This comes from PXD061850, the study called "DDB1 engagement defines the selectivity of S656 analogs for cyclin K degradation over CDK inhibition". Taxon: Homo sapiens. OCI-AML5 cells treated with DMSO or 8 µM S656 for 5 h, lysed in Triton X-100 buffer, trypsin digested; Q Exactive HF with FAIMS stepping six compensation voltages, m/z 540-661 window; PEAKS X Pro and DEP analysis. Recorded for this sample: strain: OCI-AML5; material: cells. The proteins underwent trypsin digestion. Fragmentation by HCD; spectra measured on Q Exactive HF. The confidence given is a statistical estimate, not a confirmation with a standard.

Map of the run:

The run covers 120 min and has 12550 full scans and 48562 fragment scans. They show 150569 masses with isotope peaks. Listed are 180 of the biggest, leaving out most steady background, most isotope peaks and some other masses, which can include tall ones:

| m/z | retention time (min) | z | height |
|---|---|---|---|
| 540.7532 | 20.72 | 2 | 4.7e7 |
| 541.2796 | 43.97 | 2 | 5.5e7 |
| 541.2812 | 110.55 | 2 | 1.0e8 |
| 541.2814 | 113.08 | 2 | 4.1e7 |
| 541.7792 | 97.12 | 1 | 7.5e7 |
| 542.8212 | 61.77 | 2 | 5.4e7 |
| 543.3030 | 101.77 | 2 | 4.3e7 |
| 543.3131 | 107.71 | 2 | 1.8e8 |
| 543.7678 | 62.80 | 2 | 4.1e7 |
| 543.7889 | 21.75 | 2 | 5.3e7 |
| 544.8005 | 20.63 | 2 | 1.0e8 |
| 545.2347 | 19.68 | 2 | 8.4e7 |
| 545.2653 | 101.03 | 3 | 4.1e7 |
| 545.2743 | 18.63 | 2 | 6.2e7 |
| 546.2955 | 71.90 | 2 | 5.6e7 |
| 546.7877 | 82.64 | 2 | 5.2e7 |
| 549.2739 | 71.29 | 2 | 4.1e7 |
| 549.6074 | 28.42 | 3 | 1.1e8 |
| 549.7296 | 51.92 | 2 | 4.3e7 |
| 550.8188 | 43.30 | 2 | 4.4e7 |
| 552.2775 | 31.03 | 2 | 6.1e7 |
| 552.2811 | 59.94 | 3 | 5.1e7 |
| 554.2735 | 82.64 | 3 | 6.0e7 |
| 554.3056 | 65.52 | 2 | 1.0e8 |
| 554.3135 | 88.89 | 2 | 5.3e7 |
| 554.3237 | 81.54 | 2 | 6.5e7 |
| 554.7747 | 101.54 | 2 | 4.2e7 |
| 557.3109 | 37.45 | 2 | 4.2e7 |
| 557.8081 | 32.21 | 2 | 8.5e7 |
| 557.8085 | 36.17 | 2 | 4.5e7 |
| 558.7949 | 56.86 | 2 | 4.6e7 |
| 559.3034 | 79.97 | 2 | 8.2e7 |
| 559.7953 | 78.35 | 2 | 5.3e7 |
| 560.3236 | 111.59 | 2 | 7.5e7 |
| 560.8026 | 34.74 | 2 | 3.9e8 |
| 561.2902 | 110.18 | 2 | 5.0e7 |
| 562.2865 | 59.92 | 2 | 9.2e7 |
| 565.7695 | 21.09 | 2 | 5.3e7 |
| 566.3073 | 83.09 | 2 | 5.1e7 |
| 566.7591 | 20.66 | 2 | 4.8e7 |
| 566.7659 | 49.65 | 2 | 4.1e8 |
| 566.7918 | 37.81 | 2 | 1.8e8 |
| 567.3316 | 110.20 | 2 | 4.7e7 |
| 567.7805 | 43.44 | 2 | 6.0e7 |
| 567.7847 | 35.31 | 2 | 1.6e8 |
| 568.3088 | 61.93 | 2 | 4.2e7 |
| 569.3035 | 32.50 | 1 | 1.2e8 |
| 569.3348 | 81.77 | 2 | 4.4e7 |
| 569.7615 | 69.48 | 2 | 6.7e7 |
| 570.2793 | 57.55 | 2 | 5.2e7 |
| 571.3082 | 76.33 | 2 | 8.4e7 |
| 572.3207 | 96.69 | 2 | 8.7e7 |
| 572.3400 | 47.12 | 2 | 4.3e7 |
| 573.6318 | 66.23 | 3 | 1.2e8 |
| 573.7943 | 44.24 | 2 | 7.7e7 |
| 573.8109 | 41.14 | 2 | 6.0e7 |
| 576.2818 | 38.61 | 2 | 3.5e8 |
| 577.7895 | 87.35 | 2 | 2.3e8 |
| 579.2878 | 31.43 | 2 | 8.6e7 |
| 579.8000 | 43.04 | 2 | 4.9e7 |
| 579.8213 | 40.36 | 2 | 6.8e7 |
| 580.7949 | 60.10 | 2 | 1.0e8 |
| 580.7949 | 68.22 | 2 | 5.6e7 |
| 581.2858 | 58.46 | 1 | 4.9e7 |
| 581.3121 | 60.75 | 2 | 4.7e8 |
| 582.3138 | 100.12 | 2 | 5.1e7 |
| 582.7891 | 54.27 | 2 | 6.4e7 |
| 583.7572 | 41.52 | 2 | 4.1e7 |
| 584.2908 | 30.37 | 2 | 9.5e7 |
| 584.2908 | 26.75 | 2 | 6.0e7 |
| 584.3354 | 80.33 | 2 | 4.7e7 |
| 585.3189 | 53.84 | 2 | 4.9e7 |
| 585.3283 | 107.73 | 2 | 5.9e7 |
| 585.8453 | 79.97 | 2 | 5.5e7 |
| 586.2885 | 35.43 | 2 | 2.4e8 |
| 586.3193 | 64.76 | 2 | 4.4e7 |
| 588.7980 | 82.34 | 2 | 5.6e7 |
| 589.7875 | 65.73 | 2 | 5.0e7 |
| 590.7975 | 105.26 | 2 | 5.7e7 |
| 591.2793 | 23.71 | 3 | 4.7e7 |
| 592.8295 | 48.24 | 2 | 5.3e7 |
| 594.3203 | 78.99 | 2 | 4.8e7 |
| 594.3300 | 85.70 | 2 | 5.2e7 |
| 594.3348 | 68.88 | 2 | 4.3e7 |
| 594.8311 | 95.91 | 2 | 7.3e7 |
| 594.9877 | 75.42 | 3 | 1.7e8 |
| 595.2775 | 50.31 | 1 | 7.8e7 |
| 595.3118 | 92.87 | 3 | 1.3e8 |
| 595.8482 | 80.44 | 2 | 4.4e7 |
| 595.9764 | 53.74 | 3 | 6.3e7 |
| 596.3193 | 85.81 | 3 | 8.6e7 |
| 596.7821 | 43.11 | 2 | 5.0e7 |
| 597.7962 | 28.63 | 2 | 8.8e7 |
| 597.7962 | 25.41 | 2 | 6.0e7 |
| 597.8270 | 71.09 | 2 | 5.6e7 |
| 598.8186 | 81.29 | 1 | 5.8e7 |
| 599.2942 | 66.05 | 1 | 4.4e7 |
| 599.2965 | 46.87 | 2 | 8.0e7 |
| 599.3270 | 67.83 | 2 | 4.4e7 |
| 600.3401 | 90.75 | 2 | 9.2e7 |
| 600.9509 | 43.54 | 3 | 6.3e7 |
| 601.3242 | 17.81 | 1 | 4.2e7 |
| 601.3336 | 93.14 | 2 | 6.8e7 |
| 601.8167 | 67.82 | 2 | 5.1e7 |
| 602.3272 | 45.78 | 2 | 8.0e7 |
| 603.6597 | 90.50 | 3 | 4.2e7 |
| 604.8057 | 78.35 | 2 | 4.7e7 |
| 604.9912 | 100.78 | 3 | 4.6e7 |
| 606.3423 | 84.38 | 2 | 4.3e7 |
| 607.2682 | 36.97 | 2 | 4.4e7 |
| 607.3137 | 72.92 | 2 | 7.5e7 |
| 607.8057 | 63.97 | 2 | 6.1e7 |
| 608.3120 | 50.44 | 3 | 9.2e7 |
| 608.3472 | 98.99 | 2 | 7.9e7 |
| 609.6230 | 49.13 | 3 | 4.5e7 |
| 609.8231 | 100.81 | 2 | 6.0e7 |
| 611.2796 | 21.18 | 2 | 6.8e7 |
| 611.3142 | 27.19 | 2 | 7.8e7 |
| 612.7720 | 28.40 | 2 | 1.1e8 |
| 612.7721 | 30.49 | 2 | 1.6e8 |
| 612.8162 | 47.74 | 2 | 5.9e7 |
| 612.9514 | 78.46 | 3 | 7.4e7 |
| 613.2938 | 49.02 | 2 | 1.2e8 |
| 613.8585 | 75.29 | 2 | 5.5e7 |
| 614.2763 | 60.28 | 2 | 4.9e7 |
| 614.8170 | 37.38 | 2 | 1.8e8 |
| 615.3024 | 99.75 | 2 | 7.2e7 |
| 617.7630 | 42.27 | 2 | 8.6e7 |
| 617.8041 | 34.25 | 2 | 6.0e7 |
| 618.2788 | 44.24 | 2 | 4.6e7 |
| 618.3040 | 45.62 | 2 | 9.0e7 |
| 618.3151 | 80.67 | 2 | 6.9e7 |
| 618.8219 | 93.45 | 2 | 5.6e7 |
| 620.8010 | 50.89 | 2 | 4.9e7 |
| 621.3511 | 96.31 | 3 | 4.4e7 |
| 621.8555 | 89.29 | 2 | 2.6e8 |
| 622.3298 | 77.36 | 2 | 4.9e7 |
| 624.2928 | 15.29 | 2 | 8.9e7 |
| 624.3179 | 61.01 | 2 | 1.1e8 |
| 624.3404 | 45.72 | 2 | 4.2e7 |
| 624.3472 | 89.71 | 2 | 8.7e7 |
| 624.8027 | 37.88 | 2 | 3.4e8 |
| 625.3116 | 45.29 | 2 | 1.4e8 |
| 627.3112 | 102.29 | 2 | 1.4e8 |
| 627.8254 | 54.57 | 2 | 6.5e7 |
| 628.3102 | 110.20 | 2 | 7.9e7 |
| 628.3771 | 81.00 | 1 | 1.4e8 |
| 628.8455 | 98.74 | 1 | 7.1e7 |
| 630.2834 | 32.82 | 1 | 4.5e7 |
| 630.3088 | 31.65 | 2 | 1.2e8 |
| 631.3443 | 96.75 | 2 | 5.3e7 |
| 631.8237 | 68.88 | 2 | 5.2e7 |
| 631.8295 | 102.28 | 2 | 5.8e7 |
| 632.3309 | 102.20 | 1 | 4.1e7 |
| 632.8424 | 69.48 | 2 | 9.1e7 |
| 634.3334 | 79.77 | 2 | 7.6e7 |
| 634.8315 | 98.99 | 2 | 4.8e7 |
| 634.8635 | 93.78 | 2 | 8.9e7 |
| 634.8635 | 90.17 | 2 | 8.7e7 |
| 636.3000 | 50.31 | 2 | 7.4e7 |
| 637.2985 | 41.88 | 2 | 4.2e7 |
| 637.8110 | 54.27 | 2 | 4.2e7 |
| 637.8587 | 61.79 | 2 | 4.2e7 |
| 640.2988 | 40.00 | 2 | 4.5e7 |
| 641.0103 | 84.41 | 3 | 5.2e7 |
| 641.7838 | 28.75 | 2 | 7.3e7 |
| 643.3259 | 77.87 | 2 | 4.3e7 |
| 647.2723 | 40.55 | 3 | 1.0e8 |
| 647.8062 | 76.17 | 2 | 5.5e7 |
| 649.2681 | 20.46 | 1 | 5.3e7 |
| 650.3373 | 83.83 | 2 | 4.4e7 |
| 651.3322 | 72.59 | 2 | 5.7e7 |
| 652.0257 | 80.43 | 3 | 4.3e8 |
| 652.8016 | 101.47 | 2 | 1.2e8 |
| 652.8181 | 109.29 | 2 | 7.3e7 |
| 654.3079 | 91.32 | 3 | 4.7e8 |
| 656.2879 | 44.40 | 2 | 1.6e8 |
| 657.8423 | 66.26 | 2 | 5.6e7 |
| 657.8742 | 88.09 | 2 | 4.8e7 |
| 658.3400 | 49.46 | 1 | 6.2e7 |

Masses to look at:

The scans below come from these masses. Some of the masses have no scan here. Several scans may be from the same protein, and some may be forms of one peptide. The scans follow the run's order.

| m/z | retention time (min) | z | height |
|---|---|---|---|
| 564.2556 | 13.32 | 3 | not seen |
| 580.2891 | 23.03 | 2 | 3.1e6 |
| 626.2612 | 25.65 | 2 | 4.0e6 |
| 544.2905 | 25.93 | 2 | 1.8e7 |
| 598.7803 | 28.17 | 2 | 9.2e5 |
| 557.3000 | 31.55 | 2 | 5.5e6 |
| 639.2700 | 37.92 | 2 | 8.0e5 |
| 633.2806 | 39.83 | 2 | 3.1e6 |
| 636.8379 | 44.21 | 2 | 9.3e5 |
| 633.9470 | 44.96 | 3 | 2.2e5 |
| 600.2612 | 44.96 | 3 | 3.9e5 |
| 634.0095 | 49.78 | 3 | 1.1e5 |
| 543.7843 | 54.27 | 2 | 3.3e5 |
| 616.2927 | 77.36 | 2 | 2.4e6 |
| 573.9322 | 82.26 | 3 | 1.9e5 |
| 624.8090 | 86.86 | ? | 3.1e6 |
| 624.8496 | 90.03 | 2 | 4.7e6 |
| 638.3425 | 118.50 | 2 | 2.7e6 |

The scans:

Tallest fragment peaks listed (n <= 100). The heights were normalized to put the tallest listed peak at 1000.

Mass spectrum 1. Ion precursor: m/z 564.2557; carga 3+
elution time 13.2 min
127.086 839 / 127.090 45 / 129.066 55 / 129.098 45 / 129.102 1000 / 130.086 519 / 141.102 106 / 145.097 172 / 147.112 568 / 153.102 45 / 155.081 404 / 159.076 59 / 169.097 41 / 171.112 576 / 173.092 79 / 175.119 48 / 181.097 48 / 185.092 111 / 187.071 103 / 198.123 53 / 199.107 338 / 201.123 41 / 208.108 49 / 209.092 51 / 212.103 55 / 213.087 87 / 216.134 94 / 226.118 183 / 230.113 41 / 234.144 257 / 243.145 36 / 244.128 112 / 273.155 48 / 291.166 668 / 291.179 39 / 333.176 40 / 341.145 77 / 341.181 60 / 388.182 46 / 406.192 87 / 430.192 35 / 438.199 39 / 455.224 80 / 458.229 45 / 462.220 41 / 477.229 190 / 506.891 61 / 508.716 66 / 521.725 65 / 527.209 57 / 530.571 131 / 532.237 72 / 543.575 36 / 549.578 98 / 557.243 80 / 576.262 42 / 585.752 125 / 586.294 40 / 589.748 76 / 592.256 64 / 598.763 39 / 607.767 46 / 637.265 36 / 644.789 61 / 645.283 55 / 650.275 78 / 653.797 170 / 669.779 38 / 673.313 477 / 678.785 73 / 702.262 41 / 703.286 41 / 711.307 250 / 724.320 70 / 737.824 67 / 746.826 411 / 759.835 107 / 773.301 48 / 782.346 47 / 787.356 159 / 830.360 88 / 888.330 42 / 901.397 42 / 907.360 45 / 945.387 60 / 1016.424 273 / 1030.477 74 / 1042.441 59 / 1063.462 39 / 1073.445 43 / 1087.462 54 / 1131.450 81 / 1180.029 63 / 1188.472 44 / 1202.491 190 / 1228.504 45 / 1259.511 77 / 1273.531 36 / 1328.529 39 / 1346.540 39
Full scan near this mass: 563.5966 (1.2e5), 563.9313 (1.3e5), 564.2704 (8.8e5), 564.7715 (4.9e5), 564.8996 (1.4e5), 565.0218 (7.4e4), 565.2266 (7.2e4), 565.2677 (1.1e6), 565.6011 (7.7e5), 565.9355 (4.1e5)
Peaks accounted for:
  147.112 y1 +K
  234.144 y2 +S
  291.166 y3 +G
  406.192 y4 +D
  477.229 y5 +A
  592.256 y6 +D
  907.360 y9 +GEE
  1063.462 y10 +R
  532.237 y10 2+
  589.748 y11 2+ +D
  653.797 y12 2+ +K
  711.307 y13 2+ +D
  746.826 y14 2+ +A
  782.346 y15 2+ +A
  199.107 b2 +(+26)-TA
  607.767 b11 2+
  129.102 y1-H2O
  130.086 y1-NH3
  216.134 y2-H2O
  273.155 y3-H2O
  388.182 y4-H2O
  230.113 y5-H2O 2+
  703.286 y7-H2O
  644.789 y12-H2O 2+
  645.283 y12-NH3 2+
  737.824 y14-H2O 2+
  181.097 b2-H2O
  598.763 b11-H2O 2+
  171.112 a2
  430.192 internal ADKD
Top candidate: (+26)-TAADKDRGEEDADGSK [85%] or something else [15%]
From: Eukaryotic translation initiation factor 4 gamma 1 (EIF4G1, Q04637)

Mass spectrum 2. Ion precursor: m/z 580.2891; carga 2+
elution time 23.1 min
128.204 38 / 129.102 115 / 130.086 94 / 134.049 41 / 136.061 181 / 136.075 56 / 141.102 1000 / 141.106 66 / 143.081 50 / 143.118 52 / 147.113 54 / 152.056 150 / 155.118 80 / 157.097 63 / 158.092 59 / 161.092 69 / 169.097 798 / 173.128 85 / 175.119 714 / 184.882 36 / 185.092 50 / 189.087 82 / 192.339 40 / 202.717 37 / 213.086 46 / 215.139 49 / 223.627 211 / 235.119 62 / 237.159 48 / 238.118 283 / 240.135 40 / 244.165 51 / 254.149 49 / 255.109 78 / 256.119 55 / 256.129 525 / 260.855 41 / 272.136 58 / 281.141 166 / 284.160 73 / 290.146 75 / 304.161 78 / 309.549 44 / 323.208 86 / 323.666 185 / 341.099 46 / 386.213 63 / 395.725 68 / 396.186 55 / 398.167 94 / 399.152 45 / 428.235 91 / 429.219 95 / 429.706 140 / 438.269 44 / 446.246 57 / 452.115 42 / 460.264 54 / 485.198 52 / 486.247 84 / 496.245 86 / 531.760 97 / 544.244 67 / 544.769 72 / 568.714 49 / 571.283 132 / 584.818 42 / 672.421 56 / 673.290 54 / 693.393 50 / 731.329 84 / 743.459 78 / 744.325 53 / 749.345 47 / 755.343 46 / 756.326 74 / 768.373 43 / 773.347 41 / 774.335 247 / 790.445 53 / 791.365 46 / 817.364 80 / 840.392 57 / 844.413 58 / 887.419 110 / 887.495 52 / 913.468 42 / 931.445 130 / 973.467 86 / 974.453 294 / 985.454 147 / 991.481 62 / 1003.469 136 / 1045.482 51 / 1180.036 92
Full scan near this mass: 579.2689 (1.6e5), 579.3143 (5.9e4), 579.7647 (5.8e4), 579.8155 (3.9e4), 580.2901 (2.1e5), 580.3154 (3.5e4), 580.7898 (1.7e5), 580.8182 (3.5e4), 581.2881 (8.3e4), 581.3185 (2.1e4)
Peaks accounted for:
  175.119 y1 +R
  290.146 y2 +D
  446.246 y3 +R
  791.365 y6 +TED
  396.186 y6 2+
  991.481 y8 +SL
  496.245 y8 2+
  531.760 y9 2+ +A
  169.097 b2 +(+26)-AA
  256.129 b3 +S
  985.454 b9
  158.092 y1-NH3
  272.136 y2-H2O
  428.235 y3-H2O
  429.219 y3-NH3
  544.244 y4-NH3
  673.290 y5-NH3
  773.347 y6-H2O
  774.335 y6-NH3
  887.419 y7-NH3
  973.467 y8-H2O
  974.453 y8-NH3
  1045.482 y9-NH3
  238.118 b3-H2O
  141.102 a2
  571.283 parent-H2O 2+
  215.139 internal LT
Top candidate: (+26)-AASLTEDRDR [90%]
From: Eukaryotic translation initiation factor 4 gamma 1 (EIF4G1, Q04637)

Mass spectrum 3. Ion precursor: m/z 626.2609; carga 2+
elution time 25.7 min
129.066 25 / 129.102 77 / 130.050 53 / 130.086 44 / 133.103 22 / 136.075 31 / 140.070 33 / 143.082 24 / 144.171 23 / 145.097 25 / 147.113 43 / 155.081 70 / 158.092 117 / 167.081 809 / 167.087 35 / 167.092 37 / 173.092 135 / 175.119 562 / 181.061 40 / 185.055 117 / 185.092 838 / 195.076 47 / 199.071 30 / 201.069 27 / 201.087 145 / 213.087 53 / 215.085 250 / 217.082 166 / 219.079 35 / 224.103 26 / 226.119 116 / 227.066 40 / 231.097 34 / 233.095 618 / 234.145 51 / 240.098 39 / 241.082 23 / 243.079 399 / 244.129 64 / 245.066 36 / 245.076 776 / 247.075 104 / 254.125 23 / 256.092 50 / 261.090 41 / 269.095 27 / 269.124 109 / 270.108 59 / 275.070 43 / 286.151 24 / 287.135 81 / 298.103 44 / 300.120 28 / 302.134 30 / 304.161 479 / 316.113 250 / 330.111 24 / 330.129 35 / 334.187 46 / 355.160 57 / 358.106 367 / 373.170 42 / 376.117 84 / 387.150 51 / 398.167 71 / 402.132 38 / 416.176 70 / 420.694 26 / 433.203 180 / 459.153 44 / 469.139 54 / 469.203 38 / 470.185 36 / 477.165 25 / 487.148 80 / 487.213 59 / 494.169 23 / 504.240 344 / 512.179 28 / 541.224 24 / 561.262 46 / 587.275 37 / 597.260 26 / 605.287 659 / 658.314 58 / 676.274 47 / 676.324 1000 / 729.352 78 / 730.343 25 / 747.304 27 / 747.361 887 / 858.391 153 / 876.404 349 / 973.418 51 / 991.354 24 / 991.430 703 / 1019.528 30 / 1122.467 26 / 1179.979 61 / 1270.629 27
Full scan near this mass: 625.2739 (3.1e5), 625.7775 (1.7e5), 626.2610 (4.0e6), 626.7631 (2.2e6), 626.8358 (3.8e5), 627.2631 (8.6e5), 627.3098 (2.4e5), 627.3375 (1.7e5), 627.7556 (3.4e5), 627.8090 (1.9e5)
Peaks accounted for:
  175.119 y1 +R
  304.161 y2 +E
  433.203 y3 +E
  504.240 y4 +A
  605.287 y5 +T
  676.324 y6 +A
  747.361 y7 +A
  876.404 y8 +E
  991.430 y9 +D
  1122.467 y10 +M
  261.090 b2 +EM
  376.117 b3 +D
  158.092 y1-NH3
  286.151 y2-H2O
  287.135 y2-NH3
  416.176 y3-NH3
  487.213 y4-NH3
  587.275 y5-H2O
  658.314 y6-H2O
  729.352 y7-H2O
  858.391 y8-H2O
  973.418 y9-H2O
  243.079 b2-H2O
  358.106 b3-H2O
  487.148 b4-H2O
  233.095 a2
  143.082 internal AA
  145.097 internal AT-CO
  155.081 internal AT-H2O
  173.092 internal AT
  201.087 internal EA
  217.082 internal DE-CO
  219.079 internal MD-CO
  226.119 internal AAT-H2O
  227.066 internal DE-H2O
  244.129 internal AAT
  245.076 internal DE
  247.075 internal MD
  298.103 internal DEA-H2O
  302.134 internal TAE
  316.113 internal DEA
  330.129 internal AEE
  373.170 internal EAAT
  387.150 internal DEAA
Top candidate: EMDEAATAEER [99%]
From: Eukaryotic translation initiation factor 4 gamma 1 (EIF4G1, Q04637)

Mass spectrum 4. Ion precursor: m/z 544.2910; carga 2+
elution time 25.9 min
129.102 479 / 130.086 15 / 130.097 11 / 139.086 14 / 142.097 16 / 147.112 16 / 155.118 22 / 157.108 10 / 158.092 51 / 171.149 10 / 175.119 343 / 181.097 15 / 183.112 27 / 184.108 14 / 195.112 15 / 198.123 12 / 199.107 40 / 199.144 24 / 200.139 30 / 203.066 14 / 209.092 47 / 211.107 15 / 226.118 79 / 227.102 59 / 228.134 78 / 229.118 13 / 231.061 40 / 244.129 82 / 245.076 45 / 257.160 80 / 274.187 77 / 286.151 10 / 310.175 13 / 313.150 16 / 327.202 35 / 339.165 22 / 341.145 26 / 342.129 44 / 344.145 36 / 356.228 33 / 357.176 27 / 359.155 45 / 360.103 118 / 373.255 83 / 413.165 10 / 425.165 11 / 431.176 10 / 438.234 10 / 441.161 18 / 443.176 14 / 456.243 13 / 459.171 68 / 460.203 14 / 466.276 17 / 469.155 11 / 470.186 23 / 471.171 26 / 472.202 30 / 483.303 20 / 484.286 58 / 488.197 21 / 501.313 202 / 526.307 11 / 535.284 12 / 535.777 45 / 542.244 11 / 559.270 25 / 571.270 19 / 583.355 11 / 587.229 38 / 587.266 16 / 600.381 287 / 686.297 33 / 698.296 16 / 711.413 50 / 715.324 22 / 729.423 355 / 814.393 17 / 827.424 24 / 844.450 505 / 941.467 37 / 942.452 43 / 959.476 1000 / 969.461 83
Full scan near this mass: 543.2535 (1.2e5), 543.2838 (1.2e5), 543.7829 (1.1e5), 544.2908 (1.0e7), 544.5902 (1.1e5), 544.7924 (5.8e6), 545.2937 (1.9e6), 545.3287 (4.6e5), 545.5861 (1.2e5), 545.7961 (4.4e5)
Peaks accounted for:
  175.119 y1 +R
  274.187 y2 +V
  373.255 y3 +V
  501.313 y4 +Q
  600.381 y5 +V
  729.423 y6 +E
  844.450 y7 +D
  959.476 y8 +D
  244.129 b2 +KD
  359.155 b3 +D
  488.197 b4 +E
  587.266 b5 +V
  715.324 b6 +Q
  814.393 b7 +V
  157.108 y1-H2O
  158.092 y1-NH3
  257.160 y2-NH3
  356.228 y3-NH3
  483.303 y4-H2O
  484.286 y4-NH3
  583.355 y5-NH3
  711.413 y6-H2O
  827.424 y7-NH3
  941.467 y8-H2O
  942.452 y8-NH3
  226.118 b2-H2O
  227.102 b2-NH3
  341.145 b3-H2O
  342.129 b3-NH3
  470.186 b4-H2O
  471.171 b4-NH3
  698.296 b6-NH3
  460.203 a4
  559.270 a5
  535.284 parent-H2O 2+
  535.777 parent-NH3 2+
  171.149 internal VV-CO
  199.144 internal VV
  200.139 internal VQ-CO
  203.066 internal DD-CO
  211.107 internal EV-H2O
  228.134 internal VQ
  229.118 internal EV
  231.061 internal DD
  245.076 internal DE
  327.202 internal VQV
  339.165 internal EVQ-H2O
  344.145 internal DEV
  357.176 internal EVQ
  360.103 internal DDE
  456.243 internal EVQV
  459.171 internal DDEV
  472.202 internal DEVQ
Top candidate: KDDEVQVVR [99%]
From: Ribosomal protein uL24-like (RPL26L1, Q9UNX3) (or a close relative)

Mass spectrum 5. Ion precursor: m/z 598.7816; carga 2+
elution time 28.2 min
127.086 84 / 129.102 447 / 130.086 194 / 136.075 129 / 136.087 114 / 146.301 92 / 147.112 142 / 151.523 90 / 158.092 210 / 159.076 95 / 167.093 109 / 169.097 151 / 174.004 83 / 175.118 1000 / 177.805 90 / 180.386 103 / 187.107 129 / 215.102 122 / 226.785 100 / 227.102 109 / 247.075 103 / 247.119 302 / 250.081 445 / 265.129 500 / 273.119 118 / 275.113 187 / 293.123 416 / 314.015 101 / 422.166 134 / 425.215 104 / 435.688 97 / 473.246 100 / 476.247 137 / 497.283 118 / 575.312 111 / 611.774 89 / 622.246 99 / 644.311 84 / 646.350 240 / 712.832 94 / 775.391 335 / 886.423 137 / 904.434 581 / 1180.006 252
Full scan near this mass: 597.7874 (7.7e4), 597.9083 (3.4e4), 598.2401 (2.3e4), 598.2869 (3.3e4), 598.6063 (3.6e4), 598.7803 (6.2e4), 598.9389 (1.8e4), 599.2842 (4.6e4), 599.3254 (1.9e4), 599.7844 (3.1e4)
Peaks accounted for:
  175.118 y1 +R
  476.247 y4 +SVD
  575.312 y5 +V
  646.350 y6 +A
  775.391 y7 +E
  904.434 y8 +E
  293.123 b2 +(+26)-EH
  422.166 b3 +E
  622.246 b5 +EA
  158.092 y1-NH3
  273.119 y2-NH3
  886.423 y8-H2O
  275.113 b2-H2O
  265.129 a2
  169.097 internal VS-H2O
  187.107 internal VS
  215.102 internal VD
Top candidate: (+26)-EHEEAVSVDR [80%] or something else [20%]
From: S-methyl-5'-thioadenosine phosphorylase (MTAP, Q13126), if the peptide is right

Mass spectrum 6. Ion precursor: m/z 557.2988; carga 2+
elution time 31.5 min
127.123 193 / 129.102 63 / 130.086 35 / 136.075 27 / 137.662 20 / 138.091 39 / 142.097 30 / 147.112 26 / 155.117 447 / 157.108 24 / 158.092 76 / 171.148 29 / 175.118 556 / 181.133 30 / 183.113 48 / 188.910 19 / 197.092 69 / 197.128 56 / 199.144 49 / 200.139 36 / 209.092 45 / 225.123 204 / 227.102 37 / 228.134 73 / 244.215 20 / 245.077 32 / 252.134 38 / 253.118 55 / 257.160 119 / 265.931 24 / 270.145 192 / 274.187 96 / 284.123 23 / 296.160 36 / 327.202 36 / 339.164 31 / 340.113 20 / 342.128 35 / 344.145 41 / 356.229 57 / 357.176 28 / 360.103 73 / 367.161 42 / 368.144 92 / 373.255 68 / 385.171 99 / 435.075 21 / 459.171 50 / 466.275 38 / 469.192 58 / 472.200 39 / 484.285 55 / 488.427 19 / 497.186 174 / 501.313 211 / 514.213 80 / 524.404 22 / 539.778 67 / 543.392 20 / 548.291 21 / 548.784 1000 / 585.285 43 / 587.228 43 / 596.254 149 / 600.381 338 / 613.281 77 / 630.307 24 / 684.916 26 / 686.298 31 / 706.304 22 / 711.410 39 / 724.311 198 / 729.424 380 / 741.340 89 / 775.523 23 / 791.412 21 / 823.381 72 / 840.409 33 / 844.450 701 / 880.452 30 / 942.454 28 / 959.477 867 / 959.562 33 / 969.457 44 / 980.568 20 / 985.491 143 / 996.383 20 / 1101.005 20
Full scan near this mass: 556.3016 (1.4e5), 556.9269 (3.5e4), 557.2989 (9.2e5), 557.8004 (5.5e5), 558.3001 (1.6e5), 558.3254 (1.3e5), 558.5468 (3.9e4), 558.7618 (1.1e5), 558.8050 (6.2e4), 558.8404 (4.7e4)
Compared with scan 4, the neutral mass is about 26.02 Da heavier. Recurring here: scan 4's y1, y2, y3, y4, y5, y6, y7 and y8. Shifted by that mass: that scan's b2 to 270.145, b3 to 385.171, b4 to 514.213, b5 to 613.281, b6 to 741.340.
Peaks accounted for:
  175.118 y1 +R
  274.187 y2 +V
  373.255 y3 +V
  501.313 y4 +Q
  600.381 y5 +V
  729.424 y6 +E
  844.450 y7 +D
  959.477 y8 +D
  155.117 b1 +(+26)-K
  270.145 b2 +D
  385.171 b3 +D
  514.213 b4 +E
  613.281 b5 +V
  741.340 b6 +Q
  840.409 b7 +V
  157.108 y1-H2O
  158.092 y1-NH3
  257.160 y2-NH3
  356.229 y3-NH3
  484.285 y4-NH3
  711.410 y6-H2O
  942.454 y8-NH3
  252.134 b2-H2O
  253.118 b2-NH3
  367.161 b3-H2O
  368.144 b3-NH3
  497.186 b4-NH3
  596.254 b5-NH3
  724.311 b6-NH3
  823.381 b7-NH3
  127.123 a1
  357.176 a3
  585.285 a5
  548.291 parent-H2O 2+
  548.784 parent-NH3 2+
  171.148 internal VV-CO
  199.144 internal VV
  200.139 internal VQ-CO
  228.134 internal VQ
  245.077 internal DE
  327.202 internal VQV
  344.145 internal DEV
  360.103 internal DDE
  459.171 internal DDEV
  472.200 internal DEVQ
Top candidate: (+26)-KDDEVQVVR [90%]
From: Ribosomal protein uL24-like (RPL26L1, Q9UNX3) (or a close relative)

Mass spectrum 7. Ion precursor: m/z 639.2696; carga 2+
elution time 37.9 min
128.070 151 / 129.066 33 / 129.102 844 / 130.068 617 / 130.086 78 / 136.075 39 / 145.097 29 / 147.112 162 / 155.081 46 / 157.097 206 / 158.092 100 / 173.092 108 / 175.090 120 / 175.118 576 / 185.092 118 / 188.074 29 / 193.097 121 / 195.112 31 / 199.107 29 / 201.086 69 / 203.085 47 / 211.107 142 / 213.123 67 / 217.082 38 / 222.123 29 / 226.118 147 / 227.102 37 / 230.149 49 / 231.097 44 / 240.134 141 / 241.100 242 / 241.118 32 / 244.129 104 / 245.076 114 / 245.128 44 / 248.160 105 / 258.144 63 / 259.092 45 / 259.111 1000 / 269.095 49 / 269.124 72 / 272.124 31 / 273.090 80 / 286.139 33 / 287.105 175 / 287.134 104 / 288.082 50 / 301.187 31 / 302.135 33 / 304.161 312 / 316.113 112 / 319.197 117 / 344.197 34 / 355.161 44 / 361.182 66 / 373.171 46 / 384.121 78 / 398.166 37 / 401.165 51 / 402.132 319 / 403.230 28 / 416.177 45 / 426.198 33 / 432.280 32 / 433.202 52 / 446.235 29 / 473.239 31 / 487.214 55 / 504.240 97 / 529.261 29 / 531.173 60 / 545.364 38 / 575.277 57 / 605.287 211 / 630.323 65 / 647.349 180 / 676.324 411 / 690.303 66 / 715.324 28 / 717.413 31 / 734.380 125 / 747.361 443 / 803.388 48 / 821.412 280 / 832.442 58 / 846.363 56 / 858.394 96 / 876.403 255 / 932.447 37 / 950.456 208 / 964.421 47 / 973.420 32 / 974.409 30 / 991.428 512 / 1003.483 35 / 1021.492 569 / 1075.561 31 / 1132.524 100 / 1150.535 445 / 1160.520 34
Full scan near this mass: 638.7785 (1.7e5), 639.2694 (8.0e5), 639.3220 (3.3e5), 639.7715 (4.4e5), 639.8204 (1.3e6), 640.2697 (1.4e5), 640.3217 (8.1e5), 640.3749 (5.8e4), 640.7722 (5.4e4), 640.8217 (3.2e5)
Against scan 3, the neutral mass is about 26.02 Da heavier. Recurring here: that scan's y2, y3, y4, y5, y6, y7, y8 and y9. Moved by the same mass: scan 3's b2 to 287.105, b3 to 402.132.
Peaks accounted for:
  175.118 y1 +R
  304.161 y2 +E
  433.202 y3 +E
  504.240 y4 +A
  605.287 y5 +T
  676.324 y6 +A
  747.361 y7 +A
  876.403 y8 +E
  991.428 y9 +D
  287.105 b2 +(+26)-EM
  402.132 b3 +D
  531.173 b4 +E
  158.092 y1-NH3
  287.134 y2-NH3
  416.177 y3-NH3
  487.214 y4-NH3
  858.394 y8-H2O
  973.420 y9-H2O
  974.409 y9-NH3
  269.095 b2-H2O
  384.121 b3-H2O
  128.070 a1
  259.111 a2
  145.097 internal AT-CO
  155.081 internal AT-H2O
  173.092 internal AT
  201.086 internal EA
  217.082 internal DE-CO
  226.118 internal AAT-H2O
  231.097 internal EE-CO
  244.129 internal AAT
  245.076 internal DE
  259.092 internal EE
  272.124 internal EAA
  302.135 internal TAE
  316.113 internal DEA
  373.171 internal EAAT
Top candidate: (+26)-EMDEAATAEER [85%] or something else [15%]
From: Eukaryotic translation initiation factor 4 gamma 1 (EIF4G1, Q04637)

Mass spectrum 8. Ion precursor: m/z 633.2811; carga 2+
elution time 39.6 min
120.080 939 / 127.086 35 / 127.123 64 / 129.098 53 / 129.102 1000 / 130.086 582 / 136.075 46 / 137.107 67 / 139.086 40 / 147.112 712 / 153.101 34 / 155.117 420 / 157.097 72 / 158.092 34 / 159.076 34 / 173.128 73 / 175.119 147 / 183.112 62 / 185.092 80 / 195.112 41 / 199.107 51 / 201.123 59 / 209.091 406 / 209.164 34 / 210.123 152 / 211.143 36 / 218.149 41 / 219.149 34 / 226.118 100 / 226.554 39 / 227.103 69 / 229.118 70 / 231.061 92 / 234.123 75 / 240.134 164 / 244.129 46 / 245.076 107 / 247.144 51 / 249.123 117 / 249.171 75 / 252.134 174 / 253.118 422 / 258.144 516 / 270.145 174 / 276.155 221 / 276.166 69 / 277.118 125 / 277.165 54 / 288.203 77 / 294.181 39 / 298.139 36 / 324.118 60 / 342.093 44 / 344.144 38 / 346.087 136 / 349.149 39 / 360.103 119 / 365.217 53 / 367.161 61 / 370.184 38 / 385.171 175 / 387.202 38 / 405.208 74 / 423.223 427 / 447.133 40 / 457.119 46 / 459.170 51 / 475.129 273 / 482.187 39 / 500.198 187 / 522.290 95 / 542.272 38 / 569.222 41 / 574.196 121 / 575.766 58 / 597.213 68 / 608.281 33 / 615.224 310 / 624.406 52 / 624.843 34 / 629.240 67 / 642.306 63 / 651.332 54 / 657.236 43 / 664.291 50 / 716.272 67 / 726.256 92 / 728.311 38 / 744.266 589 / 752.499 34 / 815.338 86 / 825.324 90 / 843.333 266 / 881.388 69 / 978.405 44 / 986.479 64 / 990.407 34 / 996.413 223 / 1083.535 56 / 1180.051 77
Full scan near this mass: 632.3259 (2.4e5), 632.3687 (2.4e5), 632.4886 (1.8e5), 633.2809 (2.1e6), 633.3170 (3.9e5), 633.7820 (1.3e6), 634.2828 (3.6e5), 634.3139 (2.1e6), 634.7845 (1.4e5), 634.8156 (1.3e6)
Peaks accounted for:
  147.112 y1 +K
  276.155 y2 +E
  423.223 y3 +F
  522.290 y4 +V
  651.332 y5 +E
  881.388 y7 +DD
  996.413 y8 +D
  270.145 b2 +(+26)-DK
  385.171 b3 +D
  500.198 b4 +D
  615.224 b5 +D
  744.266 b6 +E
  843.333 b7 +V
  990.407 b8 +F
  129.102 y1-H2O
  130.086 y1-NH3
  258.144 y2-H2O
  405.208 y3-H2O
  978.405 y8-H2O
  252.134 b2-H2O
  253.118 b2-NH3
  367.161 b3-H2O
  482.187 b4-H2O
  597.213 b5-H2O
  726.256 b6-H2O
  825.324 b7-H2O
  716.272 a6
  815.338 a7
  201.123 internal EV-CO
  219.149 internal VF-CO
  229.118 internal EV
  231.061 internal DD
  244.129 internal KD
  245.076 internal DE
  247.144 internal VF
  249.123 internal FE-CO
  277.118 internal FE
  342.093 internal DDE-H2O
  344.144 internal DEV
  346.087 internal DDD
  360.103 internal DDE
  459.170 internal DDEV
  475.129 internal DDDE
  120.080 immonium F
Top candidate: (+26)-DKDDDEVFEK [90%]
From: Eukaryotic translation initiation factor 4 gamma 1 (EIF4G1, Q04637)

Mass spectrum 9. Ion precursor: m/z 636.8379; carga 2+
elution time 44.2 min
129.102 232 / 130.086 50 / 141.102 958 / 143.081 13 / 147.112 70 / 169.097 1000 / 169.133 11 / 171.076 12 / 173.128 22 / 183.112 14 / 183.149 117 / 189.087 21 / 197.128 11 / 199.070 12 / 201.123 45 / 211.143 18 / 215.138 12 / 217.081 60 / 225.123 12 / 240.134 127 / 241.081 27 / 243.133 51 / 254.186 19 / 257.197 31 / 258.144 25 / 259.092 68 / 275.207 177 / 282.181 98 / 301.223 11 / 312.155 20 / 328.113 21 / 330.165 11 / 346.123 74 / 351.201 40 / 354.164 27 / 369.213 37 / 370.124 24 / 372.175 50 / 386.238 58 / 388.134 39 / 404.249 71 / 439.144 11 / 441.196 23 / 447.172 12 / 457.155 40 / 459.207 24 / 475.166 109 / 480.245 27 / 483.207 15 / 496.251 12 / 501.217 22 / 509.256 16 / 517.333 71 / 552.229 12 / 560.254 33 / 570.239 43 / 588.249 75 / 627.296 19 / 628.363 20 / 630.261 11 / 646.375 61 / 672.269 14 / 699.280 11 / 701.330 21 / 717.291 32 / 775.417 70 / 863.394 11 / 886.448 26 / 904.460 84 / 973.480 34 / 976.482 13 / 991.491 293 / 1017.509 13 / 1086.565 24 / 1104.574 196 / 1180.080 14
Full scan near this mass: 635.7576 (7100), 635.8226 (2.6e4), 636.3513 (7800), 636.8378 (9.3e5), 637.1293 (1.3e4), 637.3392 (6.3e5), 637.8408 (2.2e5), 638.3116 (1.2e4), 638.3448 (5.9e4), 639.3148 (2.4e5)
Peaks accounted for:
  147.112 y1 +K
  275.207 y2 +K
  404.249 y3 +E
  517.333 y4 +L
  646.375 y5 +E
  775.417 y6 +E
  904.460 y7 +E
  991.491 y8 +S
  496.251 y8 2+
  1104.574 y9 +L
  169.097 b2 +(+26)-AA
  282.181 b3 +L
  369.213 b4 +S
  627.296 b6 +EE
  129.102 y1-H2O
  130.086 y1-NH3
  257.197 y2-H2O
  386.238 y3-H2O
  628.363 y5-H2O
  886.448 y7-H2O
  973.480 y8-H2O
  1086.565 y9-H2O
  351.201 b4-H2O
  480.245 b5-H2O
  141.102 a2
  254.186 a3
  173.128 internal LS-CO
  183.112 internal LS-H2O
  189.087 internal SE-CO
  199.070 internal SE-H2O
  201.123 internal LS
  215.138 internal EL-CO
  217.081 internal SE
  225.123 internal EL-H2O
  240.134 internal EK-H2O
  241.081 internal EE-H2O
  243.133 internal EL
  258.144 internal EK
  259.092 internal EE
  312.155 internal LSE-H2O
  328.113 internal SEE-H2O
  330.165 internal LSE
  346.123 internal SEE
  354.164 internal EEL-H2O
  370.124 internal EEE-H2O
  372.175 internal EEL
  388.134 internal EEE
  459.207 internal LSEE
  475.166 internal SEEE
  501.217 internal EEEL
Top candidate: (+26)-AALSEEELEKK [85%] or something else [15%]
From: Eukaryotic translation initiation factor 4 gamma 1 (EIF4G1, Q04637)

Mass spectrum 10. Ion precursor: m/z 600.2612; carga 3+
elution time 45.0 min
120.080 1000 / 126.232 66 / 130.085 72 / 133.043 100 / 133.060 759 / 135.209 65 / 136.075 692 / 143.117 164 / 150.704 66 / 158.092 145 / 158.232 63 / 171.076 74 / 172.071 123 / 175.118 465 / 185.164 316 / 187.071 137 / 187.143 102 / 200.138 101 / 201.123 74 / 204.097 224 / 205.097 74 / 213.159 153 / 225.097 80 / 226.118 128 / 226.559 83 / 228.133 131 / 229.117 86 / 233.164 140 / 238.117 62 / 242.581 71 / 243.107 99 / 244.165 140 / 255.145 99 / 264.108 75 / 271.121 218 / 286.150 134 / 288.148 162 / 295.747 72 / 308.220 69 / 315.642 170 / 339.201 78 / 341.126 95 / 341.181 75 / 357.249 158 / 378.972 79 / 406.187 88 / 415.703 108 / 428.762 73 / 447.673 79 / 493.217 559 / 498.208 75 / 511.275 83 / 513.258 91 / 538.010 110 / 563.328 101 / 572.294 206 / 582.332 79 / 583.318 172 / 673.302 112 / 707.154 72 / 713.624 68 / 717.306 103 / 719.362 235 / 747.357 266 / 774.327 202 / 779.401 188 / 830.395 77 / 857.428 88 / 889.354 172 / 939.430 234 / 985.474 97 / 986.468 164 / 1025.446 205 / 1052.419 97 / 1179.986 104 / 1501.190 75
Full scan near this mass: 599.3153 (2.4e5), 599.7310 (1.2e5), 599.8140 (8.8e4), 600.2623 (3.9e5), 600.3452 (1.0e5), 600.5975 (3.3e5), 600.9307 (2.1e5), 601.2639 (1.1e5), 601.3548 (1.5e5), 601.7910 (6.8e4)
Peaks accounted for:
  175.118 y1 +R
  406.187 y3 +C(cam)A
  493.217 y4 +S
  315.642 y5 2+ +H
  717.306 y6 +S
  774.327 y7 +G
  889.354 y8 +D
  1052.419 y9 +Y
  288.148 b2 +MR
  513.258 b4 +PQ
  747.357 b6 +SF
  1025.446 b8 +YD
  158.092 y1-NH3
  271.121 b2-NH3
  719.362 a6
  120.080 immonium F
  133.043 immonium C(cam)
  136.075 immonium Y
Top candidate: MRPQSFYDGSHSC(cam)AR [99%]
From: S-methyl-5'-thioadenosine phosphorylase (MTAP, Q13126)

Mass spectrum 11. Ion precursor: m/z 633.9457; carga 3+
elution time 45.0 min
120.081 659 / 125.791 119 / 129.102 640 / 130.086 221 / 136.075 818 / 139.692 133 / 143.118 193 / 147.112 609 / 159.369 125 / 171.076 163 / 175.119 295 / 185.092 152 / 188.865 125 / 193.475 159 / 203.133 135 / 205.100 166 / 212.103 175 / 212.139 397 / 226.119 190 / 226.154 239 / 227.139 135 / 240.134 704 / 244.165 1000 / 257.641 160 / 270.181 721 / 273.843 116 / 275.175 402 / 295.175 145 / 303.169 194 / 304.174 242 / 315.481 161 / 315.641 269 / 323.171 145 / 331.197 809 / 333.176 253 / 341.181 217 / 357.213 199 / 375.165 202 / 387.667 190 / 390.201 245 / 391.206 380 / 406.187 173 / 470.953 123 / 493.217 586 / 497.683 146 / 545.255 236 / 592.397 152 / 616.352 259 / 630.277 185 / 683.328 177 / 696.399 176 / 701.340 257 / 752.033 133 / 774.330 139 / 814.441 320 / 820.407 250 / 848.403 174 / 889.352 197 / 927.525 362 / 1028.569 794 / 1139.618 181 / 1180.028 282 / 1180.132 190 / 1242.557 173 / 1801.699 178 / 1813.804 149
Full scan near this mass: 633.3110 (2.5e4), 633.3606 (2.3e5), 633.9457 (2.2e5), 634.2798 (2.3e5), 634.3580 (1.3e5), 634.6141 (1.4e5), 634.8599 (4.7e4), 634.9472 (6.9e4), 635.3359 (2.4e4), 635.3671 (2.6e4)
Relative to scan 10, this peptide measures about 101.05 Da heavier. Recurring here: scan 10's y1, y3, y4, y5 2+, y7 and y8. Moved by the same mass: scan 10's b6 to 848.403 (b7 here).
Peaks accounted for:
  175.119 y1 +R
  406.187 y3 +C(cam)A
  493.217 y4 +S
  630.277 y5 +H
  315.641 y5 2+
  774.330 y7 +GS
  387.667 y7 2+
  889.352 y8 +D
  701.340 b6
  848.403 b7 +F
  683.328 b6-H2O
  205.100 a2
  820.407 a7
  120.081 immonium F
  136.075 immonium Y
Top candidate: TMRPQSFYDGSHSC(cam)AR [99%]
From: S-methyl-5'-thioadenosine phosphorylase (MTAP, Q13126)

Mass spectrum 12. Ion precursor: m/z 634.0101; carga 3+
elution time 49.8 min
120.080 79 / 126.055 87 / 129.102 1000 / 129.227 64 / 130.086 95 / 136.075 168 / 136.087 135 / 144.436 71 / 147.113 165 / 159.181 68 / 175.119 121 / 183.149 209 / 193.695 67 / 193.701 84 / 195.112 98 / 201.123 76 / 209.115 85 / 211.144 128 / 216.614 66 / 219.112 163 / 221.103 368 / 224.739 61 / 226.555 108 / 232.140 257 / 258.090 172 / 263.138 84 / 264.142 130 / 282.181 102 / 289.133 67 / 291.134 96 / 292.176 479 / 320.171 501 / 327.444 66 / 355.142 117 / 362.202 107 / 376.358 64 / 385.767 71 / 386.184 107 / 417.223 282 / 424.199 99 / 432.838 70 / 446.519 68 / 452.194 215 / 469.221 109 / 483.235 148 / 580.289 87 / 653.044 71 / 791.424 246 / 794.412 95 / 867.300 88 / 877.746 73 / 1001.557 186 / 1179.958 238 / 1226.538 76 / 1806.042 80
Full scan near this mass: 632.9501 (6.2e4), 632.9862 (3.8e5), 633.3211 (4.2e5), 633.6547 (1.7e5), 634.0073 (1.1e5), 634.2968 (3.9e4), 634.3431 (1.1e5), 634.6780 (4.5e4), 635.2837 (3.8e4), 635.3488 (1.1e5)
Peaks accounted for:
  147.113 y1 +K
  362.202 y3 +SQ
  791.424 y8
  1001.557 y10 +PL
  221.103 b2 +(+26)-HG
  320.171 b3 +V
  417.223 b4 +P
  209.115 b4 2+
  386.184 b7 2+ +PPC(cam)
  129.102 y1-H2O
  130.086 y1-NH3
  136.087 a1
  292.176 a3
  282.181 internal PLA
  355.142 internal PPC(cam)
  452.194 internal PPPC(cam)
  483.235 internal PPC(cam)K
  580.289 internal PPPC(cam)K
Top candidate: (+26)-HGVPPPC(cam)KPLASASISQK [35%] or something else [65%]
From: Tyrosine-protein phosphatase non-receptor type 23 (PTPN23, Q9H3S7), if the peptide is right

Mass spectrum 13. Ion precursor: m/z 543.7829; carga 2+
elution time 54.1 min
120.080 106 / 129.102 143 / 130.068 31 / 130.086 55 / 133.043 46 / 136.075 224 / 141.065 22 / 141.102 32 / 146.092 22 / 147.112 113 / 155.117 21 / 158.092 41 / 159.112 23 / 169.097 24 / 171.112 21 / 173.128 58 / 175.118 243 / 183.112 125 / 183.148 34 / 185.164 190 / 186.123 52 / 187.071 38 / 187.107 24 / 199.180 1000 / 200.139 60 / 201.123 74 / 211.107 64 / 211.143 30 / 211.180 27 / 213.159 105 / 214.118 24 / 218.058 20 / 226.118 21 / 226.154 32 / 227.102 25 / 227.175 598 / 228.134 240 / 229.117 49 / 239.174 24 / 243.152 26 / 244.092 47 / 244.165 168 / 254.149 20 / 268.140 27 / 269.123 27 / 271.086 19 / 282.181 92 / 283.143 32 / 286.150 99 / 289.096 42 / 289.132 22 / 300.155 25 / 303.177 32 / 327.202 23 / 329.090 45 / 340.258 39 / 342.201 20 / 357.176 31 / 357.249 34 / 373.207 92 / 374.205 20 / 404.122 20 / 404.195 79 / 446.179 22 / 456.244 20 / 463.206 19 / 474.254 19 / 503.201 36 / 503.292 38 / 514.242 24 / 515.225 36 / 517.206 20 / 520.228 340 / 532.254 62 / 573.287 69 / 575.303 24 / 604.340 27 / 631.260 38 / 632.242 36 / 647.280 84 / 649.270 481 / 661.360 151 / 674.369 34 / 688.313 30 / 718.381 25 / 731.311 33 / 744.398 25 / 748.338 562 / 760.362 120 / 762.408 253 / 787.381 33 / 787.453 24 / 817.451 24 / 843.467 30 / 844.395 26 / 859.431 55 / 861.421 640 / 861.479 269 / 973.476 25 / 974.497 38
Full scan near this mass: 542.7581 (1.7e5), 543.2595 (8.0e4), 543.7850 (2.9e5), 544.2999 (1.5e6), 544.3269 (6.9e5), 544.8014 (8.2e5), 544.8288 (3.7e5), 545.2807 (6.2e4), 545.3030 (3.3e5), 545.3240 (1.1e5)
Peaks accounted for:
  147.112 y1 +K
  244.165 y2 +P
  404.195 y3 +C(cam)
  532.254 y4 +Q
  647.280 y5 +D
  760.362 y6 +L
  859.431 y7 +V
  973.476 y8 +N
  228.134 b2 +LN
  327.202 b3 +V
  129.102 y1-H2O
  130.086 y1-NH3
  226.154 y2-H2O
  514.242 y4-H2O
  515.225 y4-NH3
  211.107 b2-NH3
  200.139 a2
  133.043 immonium C(cam)
Top candidate: LNVLDQC(cam)PK [90%]
From: Eukaryotic translation initiation factor 4 gamma 2 (EIF4G2, P78344)

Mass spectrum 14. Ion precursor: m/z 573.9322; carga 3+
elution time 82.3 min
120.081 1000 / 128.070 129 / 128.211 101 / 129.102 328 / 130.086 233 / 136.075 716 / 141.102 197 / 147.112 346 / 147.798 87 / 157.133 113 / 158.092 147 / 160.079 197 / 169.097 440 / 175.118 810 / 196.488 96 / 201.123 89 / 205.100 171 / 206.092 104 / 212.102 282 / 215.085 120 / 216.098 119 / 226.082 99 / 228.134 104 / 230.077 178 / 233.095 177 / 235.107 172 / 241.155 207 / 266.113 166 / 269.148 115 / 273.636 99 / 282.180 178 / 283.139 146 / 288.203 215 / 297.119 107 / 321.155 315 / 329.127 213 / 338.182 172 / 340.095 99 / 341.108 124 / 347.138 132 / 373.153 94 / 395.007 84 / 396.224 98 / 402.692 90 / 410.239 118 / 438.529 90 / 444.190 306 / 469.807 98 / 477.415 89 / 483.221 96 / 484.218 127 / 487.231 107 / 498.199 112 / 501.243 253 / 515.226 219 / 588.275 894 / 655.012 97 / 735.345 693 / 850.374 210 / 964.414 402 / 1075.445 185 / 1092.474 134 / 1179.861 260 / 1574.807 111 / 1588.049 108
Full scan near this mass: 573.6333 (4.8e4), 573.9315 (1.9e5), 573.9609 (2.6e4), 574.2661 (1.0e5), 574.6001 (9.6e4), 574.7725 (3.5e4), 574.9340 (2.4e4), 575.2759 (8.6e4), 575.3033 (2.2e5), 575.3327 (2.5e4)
Peaks accounted for:
  175.118 y1 +R
  338.182 y2 +Y
  501.243 y3 +Y
  588.275 y4 +S
  735.345 y5 +F
  850.374 y6 +D
  964.414 y7 +N
  1092.474 y8 +Q
  233.095 b2 +MT
  347.138 b3 +N
  444.190 b4 +P
  515.226 b5 +A
  158.092 y1-NH3
  321.155 y2-NH3
  484.218 y3-NH3
  1075.445 y8-NH3
  215.085 b2-H2O
  329.127 b3-H2O
  498.199 b5-NH3
  205.100 a2
  487.231 a5
  141.102 internal PA-CO
  169.097 internal PA
  212.102 internal NP
  216.098 internal TN
  230.077 internal ND
  235.107 internal FS
  282.180 internal PAI
  283.139 internal NPA
  396.224 internal NPAI
  410.239 internal PAIQ
  120.081 immonium F
  136.075 immonium Y
Top candidate: MTNPAIQNDFSYYR [99%]
From: CYFIP-related Rac1 interactor B (CYRIB, Q9NUQ9)

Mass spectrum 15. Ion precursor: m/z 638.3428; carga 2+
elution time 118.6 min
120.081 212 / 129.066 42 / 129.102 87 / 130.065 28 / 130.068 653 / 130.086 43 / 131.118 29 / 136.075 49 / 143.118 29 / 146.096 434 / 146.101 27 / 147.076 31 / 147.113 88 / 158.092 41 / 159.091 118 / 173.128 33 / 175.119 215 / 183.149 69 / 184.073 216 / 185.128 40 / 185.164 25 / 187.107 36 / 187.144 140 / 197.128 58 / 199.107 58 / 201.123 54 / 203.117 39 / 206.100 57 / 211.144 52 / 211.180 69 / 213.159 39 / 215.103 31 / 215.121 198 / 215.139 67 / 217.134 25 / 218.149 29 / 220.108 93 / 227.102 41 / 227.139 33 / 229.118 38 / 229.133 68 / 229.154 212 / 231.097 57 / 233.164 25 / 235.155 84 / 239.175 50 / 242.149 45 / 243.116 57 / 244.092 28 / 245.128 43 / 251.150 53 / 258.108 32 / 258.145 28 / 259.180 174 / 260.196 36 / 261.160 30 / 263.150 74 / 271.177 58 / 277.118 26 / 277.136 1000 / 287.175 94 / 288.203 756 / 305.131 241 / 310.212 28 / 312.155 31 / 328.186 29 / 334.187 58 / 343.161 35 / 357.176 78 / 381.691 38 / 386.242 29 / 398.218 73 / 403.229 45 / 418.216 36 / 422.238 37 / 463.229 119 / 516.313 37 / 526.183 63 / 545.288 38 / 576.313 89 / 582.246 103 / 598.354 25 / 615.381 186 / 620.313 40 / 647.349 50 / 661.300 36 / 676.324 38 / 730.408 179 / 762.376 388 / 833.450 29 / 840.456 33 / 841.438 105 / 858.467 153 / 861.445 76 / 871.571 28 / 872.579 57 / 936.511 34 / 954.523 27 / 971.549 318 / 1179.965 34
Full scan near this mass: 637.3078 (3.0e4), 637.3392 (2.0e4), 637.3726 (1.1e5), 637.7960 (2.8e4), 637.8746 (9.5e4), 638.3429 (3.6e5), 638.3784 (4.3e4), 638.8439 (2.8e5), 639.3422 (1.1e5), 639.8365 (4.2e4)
Peaks accounted for:
  175.119 y1 +R
  288.203 y2 +L
  403.229 y3 +D
  516.313 y4 +L
  615.381 y5 +V
  730.408 y6 +D
  858.467 y7 +Q
  971.549 y8 +L
  305.131 b2 +(+26)-FM
  418.216 b3 +L
  661.300 b5 +QD
  158.092 y1-NH3
  271.177 y2-NH3
  598.354 y5-NH3
  840.456 y7-H2O
  841.438 y7-NH3
  954.523 y8-NH3
  146.096 a1
  277.136 a2
  185.164 internal VL-CO
  187.107 internal DV-CO
  201.123 internal LD-CO
  213.159 internal VL
  215.103 internal DV
  229.118 internal LD
  242.149 internal LQ
  244.092 internal QD
  328.186 internal DVL
  343.161 internal QDV
  357.176 internal LQD
  120.081 immonium F
Top candidate: (+26)-FMLQDVLDLR [90%]
From: Eukaryotic translation initiation factor 4 gamma 1 (EIF4G1, Q04637) (or a close relative)

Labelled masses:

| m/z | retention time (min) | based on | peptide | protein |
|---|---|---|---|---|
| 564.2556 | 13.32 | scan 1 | (+26)-TAADKDRGEEDADGSK | EIF4G1 |
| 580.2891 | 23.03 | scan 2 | (+26)-AASLTEDRDR | EIF4G1 |
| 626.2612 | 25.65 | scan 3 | EMDEAATAEER | EIF4G1 |
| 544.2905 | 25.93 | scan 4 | KDDEVQVVR | RPL26L1 (or a close relative) |
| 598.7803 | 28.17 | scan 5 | (+26)-EHEEAVSVDR (uncertain) | MTAP, if the peptide is right |
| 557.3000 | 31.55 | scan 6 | (+26)-KDDEVQVVR | RPL26L1 (or a close relative) |
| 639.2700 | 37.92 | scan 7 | (+26)-EMDEAATAEER | EIF4G1 |
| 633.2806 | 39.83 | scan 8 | (+26)-DKDDDEVFEK | EIF4G1 |
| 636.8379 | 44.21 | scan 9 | (+26)-AALSEEELEKK | EIF4G1 |
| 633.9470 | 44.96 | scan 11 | TMRPQSFYDGSHSC(cam)AR | MTAP |
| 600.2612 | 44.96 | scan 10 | MRPQSFYDGSHSC(cam)AR | MTAP |
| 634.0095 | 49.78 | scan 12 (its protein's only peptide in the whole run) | (+26)-HGVPPPC(cam)KPLASASISQK (only a guess) | PTPN23, if the peptide is right (rests on one peptide) |
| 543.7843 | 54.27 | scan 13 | LNVLDQC(cam)PK | EIF4G2 |
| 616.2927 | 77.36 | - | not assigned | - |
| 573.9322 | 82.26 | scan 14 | MTNPAIQNDFSYYR | CYRIB |
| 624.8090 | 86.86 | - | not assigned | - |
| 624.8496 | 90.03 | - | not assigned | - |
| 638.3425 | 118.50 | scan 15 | (+26)-FMLQDVLDLR | EIF4G1 (or a close relative) |

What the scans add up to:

- Scans 1, 2, 3, 7, 8, 9 and 15: 6 peptides of Eukaryotic translation initiation factor 4 gamma 1 (EIF4G1, Q04637). These scans cover residues 741-756, 854-863, 867-877, 977-986, 1207-1216 and 1235-1245 of its 1599 residues. 1 of the peptides could also come from a close relative.
- Scans 10 and 11: 2 peptides of S-methyl-5'-thioadenosine phosphorylase (MTAP, Q13126). These scans cover residues 118-133 of its 283 residues. Scan 5 may belong here too.